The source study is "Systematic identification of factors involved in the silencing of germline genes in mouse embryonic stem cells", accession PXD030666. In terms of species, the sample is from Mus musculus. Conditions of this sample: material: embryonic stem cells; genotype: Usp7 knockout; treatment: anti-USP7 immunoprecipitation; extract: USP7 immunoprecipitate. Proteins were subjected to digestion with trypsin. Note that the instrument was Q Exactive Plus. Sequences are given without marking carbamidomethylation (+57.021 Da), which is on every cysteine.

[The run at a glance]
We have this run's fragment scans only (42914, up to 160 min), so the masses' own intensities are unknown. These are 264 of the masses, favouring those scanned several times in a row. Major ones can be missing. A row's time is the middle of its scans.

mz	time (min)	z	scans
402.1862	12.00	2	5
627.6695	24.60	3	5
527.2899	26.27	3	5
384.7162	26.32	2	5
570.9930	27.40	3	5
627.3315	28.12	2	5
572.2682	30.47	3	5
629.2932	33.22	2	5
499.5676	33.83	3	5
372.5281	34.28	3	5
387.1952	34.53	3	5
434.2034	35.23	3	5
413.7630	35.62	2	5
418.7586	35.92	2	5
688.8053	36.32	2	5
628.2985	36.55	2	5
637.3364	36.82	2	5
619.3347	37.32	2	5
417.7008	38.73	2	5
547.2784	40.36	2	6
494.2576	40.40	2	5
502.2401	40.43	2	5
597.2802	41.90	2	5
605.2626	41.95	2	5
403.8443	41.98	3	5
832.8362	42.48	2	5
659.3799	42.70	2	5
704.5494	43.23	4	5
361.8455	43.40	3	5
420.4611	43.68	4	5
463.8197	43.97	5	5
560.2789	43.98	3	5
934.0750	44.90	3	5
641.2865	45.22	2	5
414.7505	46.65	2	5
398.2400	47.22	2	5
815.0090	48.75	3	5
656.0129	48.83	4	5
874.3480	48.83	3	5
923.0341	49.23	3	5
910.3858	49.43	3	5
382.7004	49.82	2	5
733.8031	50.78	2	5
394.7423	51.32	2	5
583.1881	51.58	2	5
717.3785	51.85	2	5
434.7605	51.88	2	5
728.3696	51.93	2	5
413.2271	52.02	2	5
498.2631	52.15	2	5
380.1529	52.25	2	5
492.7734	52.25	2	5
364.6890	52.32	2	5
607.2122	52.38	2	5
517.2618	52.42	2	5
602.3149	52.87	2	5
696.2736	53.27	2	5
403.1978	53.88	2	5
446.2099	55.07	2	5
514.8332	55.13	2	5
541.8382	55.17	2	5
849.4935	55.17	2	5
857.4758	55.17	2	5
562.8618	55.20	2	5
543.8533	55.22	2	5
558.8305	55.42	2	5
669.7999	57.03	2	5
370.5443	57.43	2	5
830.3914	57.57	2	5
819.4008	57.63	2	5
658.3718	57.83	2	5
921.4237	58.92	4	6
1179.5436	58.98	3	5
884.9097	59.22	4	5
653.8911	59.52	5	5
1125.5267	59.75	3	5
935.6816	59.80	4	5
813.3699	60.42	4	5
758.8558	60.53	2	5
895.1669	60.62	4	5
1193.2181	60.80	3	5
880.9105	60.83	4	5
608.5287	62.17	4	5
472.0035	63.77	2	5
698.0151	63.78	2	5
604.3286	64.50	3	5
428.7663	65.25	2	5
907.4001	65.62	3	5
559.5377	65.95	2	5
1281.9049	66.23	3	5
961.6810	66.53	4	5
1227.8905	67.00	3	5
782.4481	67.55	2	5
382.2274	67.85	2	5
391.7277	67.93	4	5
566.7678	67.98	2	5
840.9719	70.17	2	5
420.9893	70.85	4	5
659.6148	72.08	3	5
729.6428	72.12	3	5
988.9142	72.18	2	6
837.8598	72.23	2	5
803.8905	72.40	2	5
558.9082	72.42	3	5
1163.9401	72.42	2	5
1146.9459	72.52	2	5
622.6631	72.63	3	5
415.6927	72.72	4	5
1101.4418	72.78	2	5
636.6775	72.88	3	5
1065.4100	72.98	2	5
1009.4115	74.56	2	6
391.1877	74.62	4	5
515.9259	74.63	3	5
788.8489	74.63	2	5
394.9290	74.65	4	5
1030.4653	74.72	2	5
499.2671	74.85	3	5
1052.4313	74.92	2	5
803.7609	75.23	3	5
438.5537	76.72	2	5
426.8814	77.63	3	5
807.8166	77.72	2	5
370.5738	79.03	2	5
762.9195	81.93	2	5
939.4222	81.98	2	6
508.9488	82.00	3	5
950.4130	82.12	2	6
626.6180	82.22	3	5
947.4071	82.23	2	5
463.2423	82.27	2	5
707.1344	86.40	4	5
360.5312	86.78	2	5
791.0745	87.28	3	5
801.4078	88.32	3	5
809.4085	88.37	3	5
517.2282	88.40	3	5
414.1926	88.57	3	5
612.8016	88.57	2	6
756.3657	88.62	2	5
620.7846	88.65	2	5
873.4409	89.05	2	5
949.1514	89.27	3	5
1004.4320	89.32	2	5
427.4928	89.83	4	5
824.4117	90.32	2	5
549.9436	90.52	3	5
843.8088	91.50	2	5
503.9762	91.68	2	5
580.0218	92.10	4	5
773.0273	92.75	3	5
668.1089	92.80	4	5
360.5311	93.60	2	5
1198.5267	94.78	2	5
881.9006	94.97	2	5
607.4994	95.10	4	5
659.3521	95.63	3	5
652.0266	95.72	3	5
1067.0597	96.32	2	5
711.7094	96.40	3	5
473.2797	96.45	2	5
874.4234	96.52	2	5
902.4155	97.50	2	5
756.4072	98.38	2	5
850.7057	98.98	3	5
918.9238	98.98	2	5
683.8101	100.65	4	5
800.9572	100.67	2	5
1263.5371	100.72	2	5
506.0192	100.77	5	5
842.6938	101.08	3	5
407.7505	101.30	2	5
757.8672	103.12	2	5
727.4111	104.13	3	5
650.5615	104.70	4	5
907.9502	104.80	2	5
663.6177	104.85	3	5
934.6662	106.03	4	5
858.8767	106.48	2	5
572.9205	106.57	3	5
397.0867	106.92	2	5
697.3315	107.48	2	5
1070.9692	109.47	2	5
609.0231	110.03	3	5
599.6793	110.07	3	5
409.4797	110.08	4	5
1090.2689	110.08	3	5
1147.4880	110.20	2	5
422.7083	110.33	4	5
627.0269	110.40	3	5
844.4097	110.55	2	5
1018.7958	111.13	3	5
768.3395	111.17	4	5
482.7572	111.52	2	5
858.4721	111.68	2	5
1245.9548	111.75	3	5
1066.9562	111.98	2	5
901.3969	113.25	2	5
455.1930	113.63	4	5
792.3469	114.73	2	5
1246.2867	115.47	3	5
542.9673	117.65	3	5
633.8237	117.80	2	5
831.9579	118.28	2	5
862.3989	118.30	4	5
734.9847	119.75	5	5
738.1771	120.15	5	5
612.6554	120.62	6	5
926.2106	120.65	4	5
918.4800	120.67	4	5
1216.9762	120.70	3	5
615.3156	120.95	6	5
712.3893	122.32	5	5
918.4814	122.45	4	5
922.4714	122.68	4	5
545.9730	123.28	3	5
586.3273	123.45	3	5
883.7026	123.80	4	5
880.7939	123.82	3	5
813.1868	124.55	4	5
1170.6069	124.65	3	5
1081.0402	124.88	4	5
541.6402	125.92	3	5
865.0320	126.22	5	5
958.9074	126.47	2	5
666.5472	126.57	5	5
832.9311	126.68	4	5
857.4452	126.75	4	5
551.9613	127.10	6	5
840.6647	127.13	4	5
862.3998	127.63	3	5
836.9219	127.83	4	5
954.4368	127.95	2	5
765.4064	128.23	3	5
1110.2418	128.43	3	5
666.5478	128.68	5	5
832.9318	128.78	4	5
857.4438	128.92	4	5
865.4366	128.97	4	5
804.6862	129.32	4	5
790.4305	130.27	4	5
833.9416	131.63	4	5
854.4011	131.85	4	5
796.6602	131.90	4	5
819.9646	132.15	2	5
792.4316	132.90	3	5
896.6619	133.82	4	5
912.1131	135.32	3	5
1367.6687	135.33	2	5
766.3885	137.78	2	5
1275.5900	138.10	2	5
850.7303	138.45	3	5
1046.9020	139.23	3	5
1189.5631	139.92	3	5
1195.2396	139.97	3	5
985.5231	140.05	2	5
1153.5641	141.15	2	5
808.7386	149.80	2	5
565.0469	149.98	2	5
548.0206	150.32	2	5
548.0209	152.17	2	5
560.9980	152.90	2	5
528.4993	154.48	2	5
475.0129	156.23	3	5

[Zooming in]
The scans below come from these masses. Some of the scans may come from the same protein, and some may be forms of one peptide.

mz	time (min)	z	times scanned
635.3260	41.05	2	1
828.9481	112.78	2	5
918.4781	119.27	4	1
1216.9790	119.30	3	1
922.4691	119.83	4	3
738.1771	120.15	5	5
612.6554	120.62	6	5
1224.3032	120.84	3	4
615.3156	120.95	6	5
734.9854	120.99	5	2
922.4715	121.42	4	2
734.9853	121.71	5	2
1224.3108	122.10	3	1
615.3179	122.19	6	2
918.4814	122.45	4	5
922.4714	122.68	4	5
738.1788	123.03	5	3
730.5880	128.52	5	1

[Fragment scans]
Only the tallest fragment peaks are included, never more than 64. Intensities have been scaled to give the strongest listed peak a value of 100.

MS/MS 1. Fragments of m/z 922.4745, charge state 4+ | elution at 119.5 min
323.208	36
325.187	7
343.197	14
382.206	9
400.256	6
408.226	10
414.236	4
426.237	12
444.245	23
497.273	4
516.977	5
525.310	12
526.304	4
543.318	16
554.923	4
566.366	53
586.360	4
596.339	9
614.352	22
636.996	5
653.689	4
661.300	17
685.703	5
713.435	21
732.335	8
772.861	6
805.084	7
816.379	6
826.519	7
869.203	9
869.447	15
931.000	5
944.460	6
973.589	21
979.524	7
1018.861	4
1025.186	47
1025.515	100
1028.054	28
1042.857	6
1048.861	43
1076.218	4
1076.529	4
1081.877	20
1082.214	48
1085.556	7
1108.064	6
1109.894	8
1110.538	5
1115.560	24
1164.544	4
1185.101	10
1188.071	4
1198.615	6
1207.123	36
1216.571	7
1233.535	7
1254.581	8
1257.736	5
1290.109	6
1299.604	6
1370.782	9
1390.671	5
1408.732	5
Peptide: VDKTVAPSTCSKPTCPPPELLGGPSVFIFPPKPK with a potassium ion in place of a proton (+37.956 Da); the site is not settled
Probability correct: 0.40
Annotated peaks: 323.208 [PPK internal], 325.187 [b3-H2O], 343.197 [b3], 400.256 [KTVA internal], 408.226 [FIF internal], 414.236 [SKPT internal], 426.237 [b4-H2O], 444.245 [b4], 525.310 [b5-H2O], 543.318 [b5], 566.366 [y5], 586.360 [a6], 596.339 [b6-H2O], 614.352 [b6], 661.300 [PSTCSK internal], 685.703 [y19+++], 713.435 [y6], 805.084 [y22+++], 826.519 [y7], 931.000 [y17++], 973.589 [y8], 979.524 [y18++], 1025.186 [y28+++], 1025.515 [y28+++ isotope], 1028.054 [y19++], 1048.861 [y29+++], 1081.877 [y30+++], 1082.214 [y30+++ isotope], 1108.064 [y20++], 1115.560 [y31+++], 1198.615 [y22-NH3++], 1207.123 [y22++], 1299.604 [b25-NH3++], 1370.782 [y13]

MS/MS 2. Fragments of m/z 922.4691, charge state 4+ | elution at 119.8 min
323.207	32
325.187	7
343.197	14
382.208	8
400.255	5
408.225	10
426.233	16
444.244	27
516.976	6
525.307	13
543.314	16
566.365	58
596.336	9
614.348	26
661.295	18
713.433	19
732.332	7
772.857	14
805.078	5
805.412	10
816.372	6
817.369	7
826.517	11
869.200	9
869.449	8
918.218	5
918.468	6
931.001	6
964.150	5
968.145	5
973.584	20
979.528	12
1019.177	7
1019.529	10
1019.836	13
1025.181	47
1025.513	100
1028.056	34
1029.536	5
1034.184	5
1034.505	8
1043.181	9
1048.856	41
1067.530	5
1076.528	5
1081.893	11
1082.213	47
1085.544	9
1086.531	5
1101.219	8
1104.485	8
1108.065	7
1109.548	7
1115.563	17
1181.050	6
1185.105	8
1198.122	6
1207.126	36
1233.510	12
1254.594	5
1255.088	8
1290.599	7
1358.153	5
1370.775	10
Peptide: VDKTVAPSTCSKPTCPPPELLGGPSVFIFPPKPK with a calcium ion in place of two protons (+37.947 Da); the site is not settled
Probability correct: 0.40
Annotated peaks: 323.207 [PPK internal], 325.187 [b3-H2O], 343.197 [b3], 400.255 [KTVA internal], 408.225 [FIF internal], 426.233 [b4-H2O], 444.244 [b4], 525.307 [b5-H2O], 543.314 [b5], 566.365 [y5], 596.336 [b6-H2O], 614.348 [b6], 661.295 [PSTCSK internal], 713.433 [y6], 805.078 [y22+++], 805.412 [y22+++ isotope], 826.517 [y7], 918.218 [prec-NH3++++], 918.468 [prec-NH3++++ isotope], 931.001 [y17++], 973.584 [y8], 979.528 [y18++], 1019.529 [y19-NH3++], 1025.181 [y28+++], 1025.513 [y28+++ isotope], 1028.056 [y19++], 1048.856 [y29+++], 1081.893 [y30+++], 1108.065 [y20++], 1115.563 [y31+++], 1198.122 [y22-H2O++], 1207.126 [y22++], 1370.775 [y13]

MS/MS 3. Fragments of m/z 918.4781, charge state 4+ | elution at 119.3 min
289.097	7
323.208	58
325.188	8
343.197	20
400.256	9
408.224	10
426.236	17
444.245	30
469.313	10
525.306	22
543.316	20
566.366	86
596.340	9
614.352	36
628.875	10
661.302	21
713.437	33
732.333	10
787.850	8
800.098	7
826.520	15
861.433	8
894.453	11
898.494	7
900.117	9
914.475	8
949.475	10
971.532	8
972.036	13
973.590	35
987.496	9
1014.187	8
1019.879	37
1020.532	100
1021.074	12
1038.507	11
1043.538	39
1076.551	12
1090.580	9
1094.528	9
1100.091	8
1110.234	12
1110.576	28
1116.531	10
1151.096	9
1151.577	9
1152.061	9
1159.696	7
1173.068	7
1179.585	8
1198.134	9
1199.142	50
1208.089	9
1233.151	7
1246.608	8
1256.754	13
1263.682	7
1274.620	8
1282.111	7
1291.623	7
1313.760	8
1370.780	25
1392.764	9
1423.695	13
Peptide: VDKTVAPSTCSKPTCPPPELLGGPSVFIFPPKPK, carrying a sodium ion in place of a proton (+21.982 Da) at an undetermined site
Probability correct: 0.90
Annotated peaks: 323.208 [PPK internal], 325.188 [b3-H2O], 343.197 [b3], 400.256 [KTVA internal], 426.236 [b4-H2O], 444.245 [b4], 469.313 [y4], 525.306 [b5-H2O], 543.316 [b5], 566.366 [y5], 596.340 [b6-H2O], 614.352 [b6], 628.875 [y11++], 661.302 [PSTCSK internal], 713.437 [y6], 826.520 [y7], 900.117 [b26+++], 971.532 [y18++], 972.036 [y18++ isotope], 973.590 [y8], 987.496 [y27+++], 1043.538 [y29+++], 1076.551 [y30+++], 1094.528 [b20++], 1100.091 [y20++], 1110.234 [y31+++], 1110.576 [y31+++ isotope], 1159.696 [y10], 1179.585 [b22++], 1199.142 [y22++], 1208.089 [b23++], 1256.754 [y11], 1274.620 [b12], 1291.623 [b25-NH3++], 1313.760 [y12], 1370.780 [y13]

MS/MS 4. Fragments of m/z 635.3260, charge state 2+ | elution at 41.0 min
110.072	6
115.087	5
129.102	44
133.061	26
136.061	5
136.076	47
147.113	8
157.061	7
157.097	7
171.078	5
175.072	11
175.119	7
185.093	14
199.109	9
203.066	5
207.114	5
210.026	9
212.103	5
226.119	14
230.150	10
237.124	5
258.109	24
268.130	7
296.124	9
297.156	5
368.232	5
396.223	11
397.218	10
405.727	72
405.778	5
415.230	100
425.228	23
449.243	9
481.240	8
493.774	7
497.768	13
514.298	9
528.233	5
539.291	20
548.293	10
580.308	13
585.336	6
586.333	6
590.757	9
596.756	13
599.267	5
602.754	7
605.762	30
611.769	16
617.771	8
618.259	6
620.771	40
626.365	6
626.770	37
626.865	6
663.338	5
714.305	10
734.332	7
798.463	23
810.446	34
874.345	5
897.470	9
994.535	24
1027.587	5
Peptide: SSTPSPQAVPGNK
Probability correct: 0.99
Annotated peaks: 129.102 [y1-H2O], 147.113 [y1], 157.061 [b2-H2O], 175.072 [b2], 258.109 [b3-H2O], 297.156 [PQA internal], 396.223 [PQAV internal], 397.218 [y8-NH3++], 405.727 [y8++], 415.230 [y4], 449.243 [y9++], 481.240 [PSPQA internal], 497.768 [y10++], 514.298 [y5], 539.291 [y11-H2O++], 548.293 [y11++], 580.308 [PSPQAV internal], 585.336 [y6], 810.446 [y8], 994.535 [y10]

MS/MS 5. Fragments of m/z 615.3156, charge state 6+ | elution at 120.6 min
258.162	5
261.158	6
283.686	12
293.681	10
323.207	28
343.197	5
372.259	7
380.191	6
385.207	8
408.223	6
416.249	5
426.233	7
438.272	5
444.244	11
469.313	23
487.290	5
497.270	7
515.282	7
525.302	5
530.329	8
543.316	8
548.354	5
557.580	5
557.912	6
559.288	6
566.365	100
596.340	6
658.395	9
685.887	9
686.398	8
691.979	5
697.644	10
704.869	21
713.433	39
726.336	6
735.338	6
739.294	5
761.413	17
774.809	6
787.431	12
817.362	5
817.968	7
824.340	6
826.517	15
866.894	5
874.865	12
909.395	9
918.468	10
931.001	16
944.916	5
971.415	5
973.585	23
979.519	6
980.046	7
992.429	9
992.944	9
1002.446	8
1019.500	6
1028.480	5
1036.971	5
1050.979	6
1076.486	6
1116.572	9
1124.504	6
Peptide: VDKTVAPSTCSKPTCPPPELLGGPSVFIFPPKPK and a calcium ion in place of two protons (+37.947 Da), position not fixed by the fragments
Probability correct: 0.40
Annotated peaks: 261.158 [FI internal], 283.686 [y5++], 323.207 [PPK internal], 343.197 [b3], 372.259 [y3], 416.249 [a4], 426.233 [b4-H2O], 444.244 [b4], 469.313 [y4], 525.302 [b5-H2O], 543.316 [b5], 566.365 [y5], 596.340 [b6-H2O], 697.644 [b19+++], 713.433 [y6], 735.338 [b20+++], 826.517 [y7], 931.001 [y17++], 973.585 [y8], 979.519 [y18++]

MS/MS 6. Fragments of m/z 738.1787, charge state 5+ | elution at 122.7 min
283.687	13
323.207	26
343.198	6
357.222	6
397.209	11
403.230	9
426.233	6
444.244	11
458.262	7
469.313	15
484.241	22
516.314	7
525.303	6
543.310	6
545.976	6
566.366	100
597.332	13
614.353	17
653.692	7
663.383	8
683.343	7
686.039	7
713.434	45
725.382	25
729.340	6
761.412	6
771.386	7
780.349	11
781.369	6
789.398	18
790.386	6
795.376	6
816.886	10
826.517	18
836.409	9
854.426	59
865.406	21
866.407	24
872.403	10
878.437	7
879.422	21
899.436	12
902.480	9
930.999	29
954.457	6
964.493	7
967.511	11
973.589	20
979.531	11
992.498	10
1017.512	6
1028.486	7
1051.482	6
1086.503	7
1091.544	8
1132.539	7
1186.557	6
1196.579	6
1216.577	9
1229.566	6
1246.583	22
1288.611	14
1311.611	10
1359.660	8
Peptide: VDKTVAPSTCSKPTCPPPELLGGPSVFIFPPKPK, carrying a calcium ion in place of two protons (+37.947 Da) at an undetermined site
Probability correct: 0.40
Annotated peaks: 283.687 [y5++], 323.207 [PPK internal], 343.198 [b3], 357.222 [y6++], 426.233 [b4-H2O], 444.244 [b4], 469.313 [y4], 525.303 [b5-H2O], 543.310 [b5], 566.366 [y5], 597.332 [b6-NH3], 614.353 [b6], 713.434 [y6], 816.886 [b15++], 826.517 [y7], 865.406 [b16++], 872.403 [b25+++], 930.999 [y17++], 954.457 [b27+++], 973.589 [y8], 979.531 [y18++]

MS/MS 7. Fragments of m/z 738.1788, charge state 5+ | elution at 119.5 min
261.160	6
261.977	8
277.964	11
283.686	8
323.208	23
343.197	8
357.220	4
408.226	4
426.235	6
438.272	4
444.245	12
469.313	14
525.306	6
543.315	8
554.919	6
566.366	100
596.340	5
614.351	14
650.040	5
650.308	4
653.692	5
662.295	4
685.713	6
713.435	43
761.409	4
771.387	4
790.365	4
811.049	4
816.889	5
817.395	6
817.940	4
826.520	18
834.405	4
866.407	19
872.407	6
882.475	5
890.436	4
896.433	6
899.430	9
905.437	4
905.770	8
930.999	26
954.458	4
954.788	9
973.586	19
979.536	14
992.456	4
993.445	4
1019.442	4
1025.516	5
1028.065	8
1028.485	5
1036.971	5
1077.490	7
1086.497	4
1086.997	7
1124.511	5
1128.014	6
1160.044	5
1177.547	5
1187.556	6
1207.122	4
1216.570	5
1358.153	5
Peptide: unassigned

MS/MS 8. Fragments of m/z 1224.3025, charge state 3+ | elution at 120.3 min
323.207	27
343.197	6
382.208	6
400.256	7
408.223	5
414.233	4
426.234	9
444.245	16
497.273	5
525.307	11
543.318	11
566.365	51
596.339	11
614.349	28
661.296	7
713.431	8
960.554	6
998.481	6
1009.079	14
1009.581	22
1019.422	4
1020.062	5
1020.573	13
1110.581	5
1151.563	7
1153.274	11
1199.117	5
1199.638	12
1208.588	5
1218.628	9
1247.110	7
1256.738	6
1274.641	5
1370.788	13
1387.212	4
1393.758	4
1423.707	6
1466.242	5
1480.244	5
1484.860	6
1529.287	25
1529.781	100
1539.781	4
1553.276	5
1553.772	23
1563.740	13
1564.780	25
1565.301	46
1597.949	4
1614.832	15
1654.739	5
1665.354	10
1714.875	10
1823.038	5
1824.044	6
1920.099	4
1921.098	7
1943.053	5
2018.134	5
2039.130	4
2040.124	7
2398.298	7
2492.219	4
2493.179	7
Peptide: unidentified

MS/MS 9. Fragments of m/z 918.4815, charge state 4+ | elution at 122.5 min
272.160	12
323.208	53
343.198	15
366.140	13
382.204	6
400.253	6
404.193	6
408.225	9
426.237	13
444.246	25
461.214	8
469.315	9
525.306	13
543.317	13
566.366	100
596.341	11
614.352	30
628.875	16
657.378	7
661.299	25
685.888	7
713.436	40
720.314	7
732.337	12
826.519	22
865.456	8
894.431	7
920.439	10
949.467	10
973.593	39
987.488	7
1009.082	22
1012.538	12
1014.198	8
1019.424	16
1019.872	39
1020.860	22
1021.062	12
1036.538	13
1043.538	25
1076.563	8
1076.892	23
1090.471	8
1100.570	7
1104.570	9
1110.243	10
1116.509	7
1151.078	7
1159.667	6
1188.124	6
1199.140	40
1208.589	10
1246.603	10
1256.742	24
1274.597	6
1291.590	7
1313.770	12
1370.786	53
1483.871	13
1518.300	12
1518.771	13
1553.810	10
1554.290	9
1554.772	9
Peptide: unidentified

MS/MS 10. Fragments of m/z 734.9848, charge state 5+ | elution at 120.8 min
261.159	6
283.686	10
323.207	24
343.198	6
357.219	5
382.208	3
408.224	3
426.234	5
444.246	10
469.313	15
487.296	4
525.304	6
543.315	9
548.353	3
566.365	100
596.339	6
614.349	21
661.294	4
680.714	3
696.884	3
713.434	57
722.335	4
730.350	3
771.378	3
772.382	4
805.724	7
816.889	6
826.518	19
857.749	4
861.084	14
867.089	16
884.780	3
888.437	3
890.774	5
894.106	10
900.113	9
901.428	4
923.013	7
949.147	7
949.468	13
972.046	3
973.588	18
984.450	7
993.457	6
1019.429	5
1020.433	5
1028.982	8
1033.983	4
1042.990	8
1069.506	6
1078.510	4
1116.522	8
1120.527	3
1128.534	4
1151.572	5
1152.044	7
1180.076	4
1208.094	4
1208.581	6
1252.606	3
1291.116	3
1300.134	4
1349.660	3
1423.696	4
Peptide: VDKTVAPSTCSKPTCPPPELLGGPSVFIFPPKPK + a sodium ion in place of a proton (+21.982 Da) (site open)
Probability correct: 0.40
Annotated peaks: 261.159 [FI internal], 283.686 [y5++], 323.207 [PPK internal], 343.198 [b3], 357.219 [y6++], 426.234 [b4-H2O], 444.246 [b4], 469.313 [y4], 487.296 [y8++], 525.304 [b5-H2O], 543.315 [b5], 566.365 [y5], 596.339 [b6-H2O], 614.349 [b6], 661.294 [PSTCSK internal], 713.434 [y6], 805.724 [b23+++], 816.889 [b15++], 826.518 [y7], 867.089 [b25+++], 900.113 [b26+++], 923.013 [y17++], 973.588 [y8], 1028.982 [b19-H2O++], 1128.534 [b11-H2O], 1208.094 [b23++], 1291.116 [b25-H2O++], 1300.134 [b25++], 1349.660 [b26++]

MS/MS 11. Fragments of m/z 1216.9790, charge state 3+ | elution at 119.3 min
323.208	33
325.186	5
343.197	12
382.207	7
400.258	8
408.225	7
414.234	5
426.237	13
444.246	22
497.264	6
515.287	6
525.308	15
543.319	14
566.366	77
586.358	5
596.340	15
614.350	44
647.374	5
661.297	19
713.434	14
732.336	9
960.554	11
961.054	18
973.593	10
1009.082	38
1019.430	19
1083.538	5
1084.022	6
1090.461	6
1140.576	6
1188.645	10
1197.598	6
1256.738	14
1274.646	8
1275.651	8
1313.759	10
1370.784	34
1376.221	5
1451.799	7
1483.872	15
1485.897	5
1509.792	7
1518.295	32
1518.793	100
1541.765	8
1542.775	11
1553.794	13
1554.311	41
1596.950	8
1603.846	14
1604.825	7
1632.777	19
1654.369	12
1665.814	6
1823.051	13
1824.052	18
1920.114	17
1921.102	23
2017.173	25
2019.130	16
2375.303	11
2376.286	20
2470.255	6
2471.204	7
Compared with scan 3, the neutral mass is about 21.97 Da lighter. Shared peaks include scan 3's b6, b12, y5, y6, y8, y11, y12 and y13. Moved by the same mass, divided by the ion's charge: that scan's b20++ to 1083.538, y18++ to 960.554.
Peptide: VDKTVAPSTCSKPTCPPPELLGGPSVFIFPPKPK
Probability correct: 0.90
Annotated peaks: 323.208 [PPK internal], 325.186 [b3-H2O], 343.197 [b3], 400.258 [KTVA internal], 414.234 [SKPT internal], 426.237 [b4-H2O], 444.246 [b4], 525.308 [b5-H2O], 543.319 [b5], 566.366 [y5], 586.358 [a6], 596.340 [b6-H2O], 614.350 [b6], 647.374 [PPPELL internal], 661.297 [PSTCSK internal], 713.434 [y6], 960.554 [y18++], 961.054 [y18++ isotope], 973.593 [y8], 1009.082 [y19++], 1083.538 [b20++], 1256.738 [y11], 1274.646 [b12], 1275.651 [b12 isotope], 1313.759 [y12], 1370.784 [y13], 1483.872 [y14], 1509.792 [y28-NH3++], 1518.295 [y28++], 1518.793 [y28++ isotope], 1553.794 [y29++], 1596.950 [y15], 1632.777 [b15], 1823.051 [y17], 1824.052 [y17 isotope], 1920.114 [y18], 1921.102 [y18 isotope], 2017.173 [y19], 2375.303 [y22], 2376.286 [y22 isotope]

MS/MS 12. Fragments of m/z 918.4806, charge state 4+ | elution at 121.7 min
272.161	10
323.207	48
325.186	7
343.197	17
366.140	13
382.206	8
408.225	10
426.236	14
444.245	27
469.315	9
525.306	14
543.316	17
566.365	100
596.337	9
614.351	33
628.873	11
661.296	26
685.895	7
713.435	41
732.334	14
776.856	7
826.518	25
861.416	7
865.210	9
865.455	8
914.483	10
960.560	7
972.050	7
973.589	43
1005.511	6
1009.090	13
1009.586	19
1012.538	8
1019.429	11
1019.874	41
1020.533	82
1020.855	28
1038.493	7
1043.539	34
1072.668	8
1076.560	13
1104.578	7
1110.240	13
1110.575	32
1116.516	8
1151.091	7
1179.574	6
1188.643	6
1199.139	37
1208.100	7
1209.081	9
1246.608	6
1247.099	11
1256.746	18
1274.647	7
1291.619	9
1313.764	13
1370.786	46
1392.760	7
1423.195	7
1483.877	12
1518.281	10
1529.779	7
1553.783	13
Peptide: unidentified

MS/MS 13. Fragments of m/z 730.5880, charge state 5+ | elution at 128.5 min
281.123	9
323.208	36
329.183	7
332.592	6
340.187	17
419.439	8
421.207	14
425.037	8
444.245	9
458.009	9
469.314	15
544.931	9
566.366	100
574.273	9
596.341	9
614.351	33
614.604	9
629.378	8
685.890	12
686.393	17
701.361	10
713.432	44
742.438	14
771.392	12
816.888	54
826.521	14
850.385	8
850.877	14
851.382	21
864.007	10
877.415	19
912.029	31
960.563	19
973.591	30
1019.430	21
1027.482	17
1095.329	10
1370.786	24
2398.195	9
Same neutral mass as scan 11, in a different charge state, but 9 min later. The peaks in common include scan 11's b4, b6, y5, y6, y8, y13 and y18++.
Peptide: VDKTVAPSTCSKPTCPPPELLGGPSVFIFPPKPK
Probability correct: 0.90
Annotated peaks: 323.208 [PPK internal], 340.187 [PEL internal], 421.207 [PPPE internal], 444.245 [b4], 469.314 [y4], 544.931 [b15+++], 566.366 [y5], 596.341 [b6-H2O], 614.351 [b6], 685.890 [y13++], 686.393 [y13++ isotope], 713.432 [y6], 742.438 [y14++], 816.888 [b15++], 826.521 [y7], 912.029 [y17++], 960.563 [y18++], 973.591 [y8], 1370.786 [y13]

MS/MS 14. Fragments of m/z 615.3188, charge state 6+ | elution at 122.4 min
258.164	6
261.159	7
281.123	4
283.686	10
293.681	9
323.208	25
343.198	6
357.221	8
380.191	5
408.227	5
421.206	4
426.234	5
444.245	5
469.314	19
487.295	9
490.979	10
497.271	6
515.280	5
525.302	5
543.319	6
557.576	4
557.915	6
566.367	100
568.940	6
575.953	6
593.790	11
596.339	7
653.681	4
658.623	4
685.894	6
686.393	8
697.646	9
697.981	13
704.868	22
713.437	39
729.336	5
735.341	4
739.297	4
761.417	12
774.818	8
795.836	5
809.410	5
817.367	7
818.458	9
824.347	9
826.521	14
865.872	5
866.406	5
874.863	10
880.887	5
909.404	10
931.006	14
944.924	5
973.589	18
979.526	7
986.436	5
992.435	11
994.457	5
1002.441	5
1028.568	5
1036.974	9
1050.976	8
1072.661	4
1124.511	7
Peptide: VDKTVAPSTCSKPTCPPPELLGGPSVFIFPPKPK and a potassium ion in place of a proton (+37.956 Da), position not fixed by the fragments
Probability correct: 0.40
Annotated peaks: 261.159 [FI internal], 283.686 [y5++], 323.208 [PPK internal], 343.198 [b3], 357.221 [y6++], 408.227 [FIF internal], 426.234 [b4-H2O], 444.245 [b4], 469.314 [y4], 487.295 [y8++], 525.302 [b5-H2O], 543.319 [b5], 566.367 [y5], 596.339 [b6-H2O], 685.894 [y13++], 686.393 [y13++ isotope], 697.646 [b19+++], 697.981 [b19+++ isotope], 713.437 [y6], 735.341 [b20+++], 826.521 [y7], 931.006 [y17++], 973.589 [y8], 979.526 [y18++], 1036.974 [b19-H2O++], 1072.661 [y9]

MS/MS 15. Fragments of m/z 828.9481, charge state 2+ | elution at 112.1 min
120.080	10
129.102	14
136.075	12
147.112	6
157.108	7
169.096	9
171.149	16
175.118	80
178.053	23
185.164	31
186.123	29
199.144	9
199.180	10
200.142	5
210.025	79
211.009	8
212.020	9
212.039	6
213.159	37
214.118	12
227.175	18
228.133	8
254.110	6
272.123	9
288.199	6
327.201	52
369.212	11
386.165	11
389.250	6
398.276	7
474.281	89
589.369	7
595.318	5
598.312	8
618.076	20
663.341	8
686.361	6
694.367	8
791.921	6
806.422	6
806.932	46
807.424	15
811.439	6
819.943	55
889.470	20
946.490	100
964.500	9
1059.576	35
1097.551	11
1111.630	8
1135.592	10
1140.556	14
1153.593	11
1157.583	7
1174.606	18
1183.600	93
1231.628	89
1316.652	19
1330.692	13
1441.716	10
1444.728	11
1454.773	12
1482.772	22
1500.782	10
Peptide: VLNVGDIGGNETVTLR
Probability correct: 0.99
Annotated peaks: 157.108 [y1-H2O], 175.118 [y1], 185.164 [a2], 186.123 [NV-CO internal], 213.159 [b2], 214.118 [NV internal], 228.133 [LN internal], 272.123 [VGD internal], 288.199 [y2], 327.201 [b3], 386.165 [NVGD internal], 389.250 [y3], 589.369 [y5], 598.312 [b6], 694.367 [b7-NH3], 807.424 [b9-H2O], 819.943 [prec-H2O++], 889.470 [y8], 946.490 [y9], 1059.576 [y10], 1157.583 [y11-NH3], 1174.606 [y11], 1231.628 [y12], 1330.692 [y13], 1444.728 [y14], 1454.773 [a15], 1482.772 [b15]

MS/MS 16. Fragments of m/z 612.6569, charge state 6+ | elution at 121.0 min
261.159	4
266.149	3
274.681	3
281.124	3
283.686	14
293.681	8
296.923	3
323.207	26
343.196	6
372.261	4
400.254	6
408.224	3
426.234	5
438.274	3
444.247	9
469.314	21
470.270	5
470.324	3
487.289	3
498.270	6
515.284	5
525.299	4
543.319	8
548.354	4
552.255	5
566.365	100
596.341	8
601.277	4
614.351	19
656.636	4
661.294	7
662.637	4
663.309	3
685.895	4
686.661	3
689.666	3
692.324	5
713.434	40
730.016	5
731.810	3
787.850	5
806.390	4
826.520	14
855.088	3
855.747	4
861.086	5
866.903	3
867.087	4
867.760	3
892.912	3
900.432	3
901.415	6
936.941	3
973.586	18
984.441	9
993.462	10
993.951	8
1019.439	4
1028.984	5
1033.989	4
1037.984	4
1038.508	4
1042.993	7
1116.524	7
Peptide: VDKTVAPSTCSKPTCPPPELLGGPSVFIFPPKPK, carrying a sodium ion in place of a proton (+21.982 Da) at an undetermined site
Probability correct: 0.40
Annotated peaks: 261.159 [FI internal], 283.686 [y5++], 323.207 [PPK internal], 343.196 [b3], 372.261 [y3], 400.254 [KTVA internal], 426.234 [b4-H2O], 444.247 [b4], 469.314 [y4], 525.299 [b5-H2O], 543.319 [b5], 566.365 [y5], 596.341 [b6-H2O], 614.351 [b6], 661.294 [PSTCSK internal], 685.895 [y13++], 692.324 [b19+++], 713.434 [y6], 730.016 [b20+++], 826.520 [y7], 867.087 [b25+++], 973.586 [y8], 1028.984 [b19-H2O++], 1037.984 [b19++]

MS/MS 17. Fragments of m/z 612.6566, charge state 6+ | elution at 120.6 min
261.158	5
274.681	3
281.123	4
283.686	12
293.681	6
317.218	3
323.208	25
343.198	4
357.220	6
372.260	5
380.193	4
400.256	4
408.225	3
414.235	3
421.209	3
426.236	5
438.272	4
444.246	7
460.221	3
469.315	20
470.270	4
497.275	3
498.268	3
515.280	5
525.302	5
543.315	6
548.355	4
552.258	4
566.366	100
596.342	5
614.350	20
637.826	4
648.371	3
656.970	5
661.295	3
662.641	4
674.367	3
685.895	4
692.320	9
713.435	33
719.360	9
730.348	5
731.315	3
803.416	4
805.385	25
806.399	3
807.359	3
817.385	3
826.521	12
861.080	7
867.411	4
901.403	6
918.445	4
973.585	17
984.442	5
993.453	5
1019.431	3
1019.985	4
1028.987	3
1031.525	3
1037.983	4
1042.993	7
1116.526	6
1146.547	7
Peptide: VDKTVAPSTCSKPTCPPPELLGGPSVFIFPPKPK plus a sodium ion in place of a proton (+21.982 Da), site not determined
Probability correct: 0.40
Annotated peaks: 261.158 [FI internal], 283.686 [y5++], 323.208 [PPK internal], 343.198 [b3], 357.220 [y6++], 372.260 [y3], 400.256 [KTVA internal], 408.225 [FIF internal], 414.235 [SKPT internal], 426.236 [b4-H2O], 444.246 [b4], 469.315 [y4], 525.302 [b5-H2O], 543.315 [b5], 566.366 [y5], 596.342 [b6-H2O], 614.350 [b6], 637.826 [b12++], 648.371 [y12-H2O++], 661.295 [PSTCSK internal], 685.895 [y13++], 692.320 [b19+++], 713.435 [y6], 826.521 [y7], 973.585 [y8], 1028.987 [b19-H2O++], 1037.983 [b19++], 1146.547 [b11]

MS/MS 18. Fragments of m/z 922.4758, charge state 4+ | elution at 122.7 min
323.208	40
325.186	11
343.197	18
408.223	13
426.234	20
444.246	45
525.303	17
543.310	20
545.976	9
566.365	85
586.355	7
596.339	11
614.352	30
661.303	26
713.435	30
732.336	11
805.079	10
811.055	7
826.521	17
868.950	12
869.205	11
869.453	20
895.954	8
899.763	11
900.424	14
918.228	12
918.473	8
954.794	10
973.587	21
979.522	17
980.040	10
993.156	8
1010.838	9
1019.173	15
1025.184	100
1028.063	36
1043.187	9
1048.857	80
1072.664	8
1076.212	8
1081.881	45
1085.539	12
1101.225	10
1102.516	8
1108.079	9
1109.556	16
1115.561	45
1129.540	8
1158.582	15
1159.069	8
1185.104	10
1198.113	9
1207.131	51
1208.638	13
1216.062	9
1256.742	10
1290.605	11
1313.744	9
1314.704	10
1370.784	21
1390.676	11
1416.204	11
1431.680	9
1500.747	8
Against scan 11, the neutral mass is about 37.96 Da heavier. Shared peaks include that scan's b5, b6, y5, y6, y8, y11, y12 and y13. Moved by the same mass, divided by the ion's charge: scan 11's b20++ to 1102.516, y18++ to 979.522, y19++ to 1028.063.
Peptide: VDKTVAPSTCSKPTCPPPELLGGPSVFIFPPKPK + a potassium ion in place of a proton (+37.956 Da) (site open)
Probability correct: 0.90
Annotated peaks: 323.208 [PPK internal], 325.186 [b3-H2O], 343.197 [b3], 426.234 [b4-H2O], 444.246 [b4], 525.303 [b5-H2O], 543.310 [b5], 566.365 [y5], 586.355 [a6], 596.339 [b6-H2O], 614.352 [b6], 661.303 [PSTCSK internal], 713.435 [y6], 805.079 [y22+++], 811.055 [b23+++], 826.521 [y7], 868.950 [y32++++], 869.205 [y32++++ isotope], 869.453 [y32++++ 2nd isotope], 918.228 [prec-NH3++++], 918.473 [prec-NH3++++ isotope], 973.587 [y8], 979.522 [y18++], 1025.184 [y28+++], 1028.063 [y19++], 1048.857 [y29+++], 1072.664 [y9], 1081.881 [y30+++], 1102.516 [b20++], 1108.079 [y20++], 1115.561 [y31+++], 1129.540 [b11-NH3], 1158.582 [y21++], 1159.069 [b21++], 1198.113 [y22-H2O++], 1207.131 [y22++], 1216.062 [b23++], 1256.742 [y11], 1313.744 [y12], 1314.704 [y24++], 1370.784 [y13]

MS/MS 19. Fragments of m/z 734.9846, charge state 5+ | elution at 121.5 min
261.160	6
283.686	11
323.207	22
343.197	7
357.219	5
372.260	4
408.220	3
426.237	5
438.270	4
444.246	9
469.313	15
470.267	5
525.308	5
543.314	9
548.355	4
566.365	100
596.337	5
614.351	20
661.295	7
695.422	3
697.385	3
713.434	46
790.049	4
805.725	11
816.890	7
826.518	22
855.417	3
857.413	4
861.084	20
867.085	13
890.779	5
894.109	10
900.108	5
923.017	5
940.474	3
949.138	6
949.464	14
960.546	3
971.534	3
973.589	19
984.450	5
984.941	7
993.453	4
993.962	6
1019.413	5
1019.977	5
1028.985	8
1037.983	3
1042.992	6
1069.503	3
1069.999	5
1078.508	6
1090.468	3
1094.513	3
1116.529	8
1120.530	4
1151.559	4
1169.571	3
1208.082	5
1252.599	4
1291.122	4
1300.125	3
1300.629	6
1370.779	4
Same neutral mass as scan 3, in a different charge state, but 2 min later. Shared peaks include that scan's b26+++, y4, y5, y6, y7, y8, y13 and y18++.
Peptide: VDKTVAPSTCSKPTCPPPELLGGPSVFIFPPKPK and a sodium ion in place of a proton (+21.982 Da), position not fixed by the fragments
Probability correct: 0.90
Annotated peaks: 261.160 [FI internal], 283.686 [y5++], 323.207 [PPK internal], 343.197 [b3], 357.219 [y6++], 372.260 [y3], 426.237 [b4-H2O], 444.246 [b4], 469.313 [y4], 525.308 [b5-H2O], 543.314 [b5], 566.365 [y5], 596.337 [b6-H2O], 614.351 [b6], 661.295 [PSTCSK internal], 713.434 [y6], 805.725 [b23+++], 816.890 [b15++], 826.518 [y7], 867.085 [b25+++], 900.108 [b26+++], 923.017 [y17++], 949.138 [b27+++], 949.464 [b27+++ isotope], 971.534 [y18++], 973.589 [y8], 1028.985 [b19-H2O++], 1037.983 [b19++], 1094.513 [b20++], 1208.082 [b23++], 1291.122 [b25-H2O++], 1300.125 [b25++], 1300.629 [b25++ isotope], 1370.779 [y13]

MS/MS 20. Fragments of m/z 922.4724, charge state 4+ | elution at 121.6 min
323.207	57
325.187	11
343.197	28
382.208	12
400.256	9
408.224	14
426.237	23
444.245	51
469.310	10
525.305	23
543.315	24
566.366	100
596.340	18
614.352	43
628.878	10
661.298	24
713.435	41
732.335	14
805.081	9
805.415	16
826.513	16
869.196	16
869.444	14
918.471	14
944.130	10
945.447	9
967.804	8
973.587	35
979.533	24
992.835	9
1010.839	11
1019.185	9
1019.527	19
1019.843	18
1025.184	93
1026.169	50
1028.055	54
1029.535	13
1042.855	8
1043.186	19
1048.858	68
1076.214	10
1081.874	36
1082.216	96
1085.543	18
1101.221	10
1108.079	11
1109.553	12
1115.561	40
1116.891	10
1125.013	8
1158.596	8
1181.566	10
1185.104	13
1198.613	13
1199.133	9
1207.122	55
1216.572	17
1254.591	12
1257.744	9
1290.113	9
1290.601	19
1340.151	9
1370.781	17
Relative to scan 11, this peptide measures about 37.95 Da heavier. Shared peaks include scan 11's b3, b4, b5, b6, y5, y6, y8 and y13. Shifted by that mass, divided by the ion's charge: that scan's y18++ to 979.533, y19++ to 1028.055.
Peptide: VDKTVAPSTCSKPTCPPPELLGGPSVFIFPPKPK and a calcium ion in place of two protons (+37.947 Da), position not fixed by the fragments
Probability correct: 0.90
Annotated peaks: 323.207 [PPK internal], 325.187 [b3-H2O], 343.197 [b3], 400.256 [KTVA internal], 426.237 [b4-H2O], 444.245 [b4], 469.310 [y4], 525.305 [b5-H2O], 543.315 [b5], 566.366 [y5], 596.340 [b6-H2O], 614.352 [b6], 628.878 [y11++], 661.298 [PSTCSK internal], 713.435 [y6], 805.081 [y22+++], 805.415 [y22+++ isotope], 826.513 [y7], 973.587 [y8], 979.533 [y18++], 992.835 [y27+++], 1019.527 [y19-NH3++], 1025.184 [y28+++], 1028.055 [y19++], 1048.858 [y29+++], 1081.874 [y30+++], 1082.216 [y30+++ isotope], 1108.079 [y20++], 1115.561 [y31+++], 1158.596 [y21++], 1198.613 [y22-NH3++], 1207.122 [y22++], 1370.781 [y13]

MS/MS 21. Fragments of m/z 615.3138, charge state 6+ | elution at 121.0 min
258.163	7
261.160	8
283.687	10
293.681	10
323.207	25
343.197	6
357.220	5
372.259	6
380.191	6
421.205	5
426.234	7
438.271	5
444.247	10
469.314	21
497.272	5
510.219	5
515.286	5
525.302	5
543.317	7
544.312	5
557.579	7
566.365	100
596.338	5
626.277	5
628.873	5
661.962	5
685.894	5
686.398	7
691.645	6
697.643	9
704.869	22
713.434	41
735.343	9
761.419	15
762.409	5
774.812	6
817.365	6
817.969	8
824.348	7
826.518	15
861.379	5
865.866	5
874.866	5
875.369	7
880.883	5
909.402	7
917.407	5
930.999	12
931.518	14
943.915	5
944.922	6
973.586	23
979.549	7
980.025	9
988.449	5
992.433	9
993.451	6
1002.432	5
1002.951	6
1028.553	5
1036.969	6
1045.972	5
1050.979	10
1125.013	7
Peptide: VDKTVAPSTCSKPTCPPPELLGGPSVFIFPPKPK, carrying a calcium ion in place of two protons (+37.947 Da) at an undetermined site
Probability correct: 0.40
Annotated peaks: 261.160 [FI internal], 283.687 [y5++], 323.207 [PPK internal], 343.197 [b3], 357.220 [y6++], 372.259 [y3], 426.234 [b4-H2O], 444.247 [b4], 469.314 [y4], 525.302 [b5-H2O], 543.317 [b5], 544.312 [PSVFI internal], 566.365 [y5], 596.338 [b6-H2O], 628.873 [y11++], 685.894 [y13++], 686.398 [y13++ isotope], 697.643 [b19+++], 713.434 [y6], 735.343 [b20+++], 826.518 [y7], 930.999 [y17++], 973.586 [y8], 1045.972 [b19++]

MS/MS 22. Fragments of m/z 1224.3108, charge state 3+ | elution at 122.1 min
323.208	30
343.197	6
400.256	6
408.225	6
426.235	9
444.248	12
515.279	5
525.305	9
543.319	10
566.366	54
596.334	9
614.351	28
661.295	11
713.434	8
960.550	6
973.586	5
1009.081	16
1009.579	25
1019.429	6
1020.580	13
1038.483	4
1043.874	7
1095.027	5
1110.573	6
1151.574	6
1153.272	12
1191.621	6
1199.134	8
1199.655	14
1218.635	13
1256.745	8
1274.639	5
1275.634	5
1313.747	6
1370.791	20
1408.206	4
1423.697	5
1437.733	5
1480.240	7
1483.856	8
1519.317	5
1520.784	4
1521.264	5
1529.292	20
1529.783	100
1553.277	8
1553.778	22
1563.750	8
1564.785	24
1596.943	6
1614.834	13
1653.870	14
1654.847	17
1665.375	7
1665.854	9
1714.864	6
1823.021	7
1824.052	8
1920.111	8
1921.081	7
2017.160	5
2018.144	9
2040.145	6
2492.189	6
Same neutral mass and time as scan 19, whose b3, b4, b5, b6, y5, y6, y8 and y13 recur. So it is probably the same peptide, although on its own this scan gives no match.
Peptide: unassigned

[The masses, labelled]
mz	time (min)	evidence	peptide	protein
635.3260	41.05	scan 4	SSTPSPQAVPGNK	Mcm10
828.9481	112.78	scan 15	VLNVGDIGGNETVTLR	Tgm1
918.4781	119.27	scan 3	VDKTVAPSTCSKPTCPPPELLGGPSVFIFPPKPK with a sodium ion in place of a proton (+21.982 Da) (unlocalised)	-
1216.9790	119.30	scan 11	VDKTVAPSTCSKPTCPPPELLGGPSVFIFPPKPK	-
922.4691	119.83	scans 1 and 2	VDKTVAPSTCSKPTCPPPELLGGPSVFIFPPKPK plus a potassium ion in place of a proton (+37.956 Da), site not determined (only a guess)	-
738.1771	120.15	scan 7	no label	-
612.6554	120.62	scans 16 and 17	VDKTVAPSTCSKPTCPPPELLGGPSVFIFPPKPK, carrying a sodium ion in place of a proton (+21.982 Da) at an undetermined site (only a guess)	-
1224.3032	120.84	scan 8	no label	-
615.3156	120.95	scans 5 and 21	VDKTVAPSTCSKPTCPPPELLGGPSVFIFPPKPK with a calcium ion in place of two protons (+37.947 Da) (unlocalised) (only a guess)	-
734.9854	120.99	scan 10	VDKTVAPSTCSKPTCPPPELLGGPSVFIFPPKPK with a sodium ion in place of a proton (+21.982 Da) (unlocalised) (only a guess)	-
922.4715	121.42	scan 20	VDKTVAPSTCSKPTCPPPELLGGPSVFIFPPKPK, carrying a calcium ion in place of two protons (+37.947 Da) at an undetermined site	-
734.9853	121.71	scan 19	VDKTVAPSTCSKPTCPPPELLGGPSVFIFPPKPK, carrying a sodium ion in place of a proton (+21.982 Da) at an undetermined site	-
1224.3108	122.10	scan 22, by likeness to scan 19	VDKTVAPSTCSKPTCPPPELLGGPSVFIFPPKPK, carrying a sodium ion in place of a proton (+21.982 Da) at an undetermined site	-
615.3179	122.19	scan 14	VDKTVAPSTCSKPTCPPPELLGGPSVFIFPPKPK + a potassium ion in place of a proton (+37.956 Da) (site open) (only a guess)	-
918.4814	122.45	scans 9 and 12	no label	-
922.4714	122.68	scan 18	VDKTVAPSTCSKPTCPPPELLGGPSVFIFPPKPK with a potassium ion in place of a proton (+37.956 Da); the site is not settled	-
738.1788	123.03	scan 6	VDKTVAPSTCSKPTCPPPELLGGPSVFIFPPKPK and a calcium ion in place of two protons (+37.947 Da), position not fixed by the fragments (only a guess)	-
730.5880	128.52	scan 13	VDKTVAPSTCSKPTCPPPELLGGPSVFIFPPKPK	-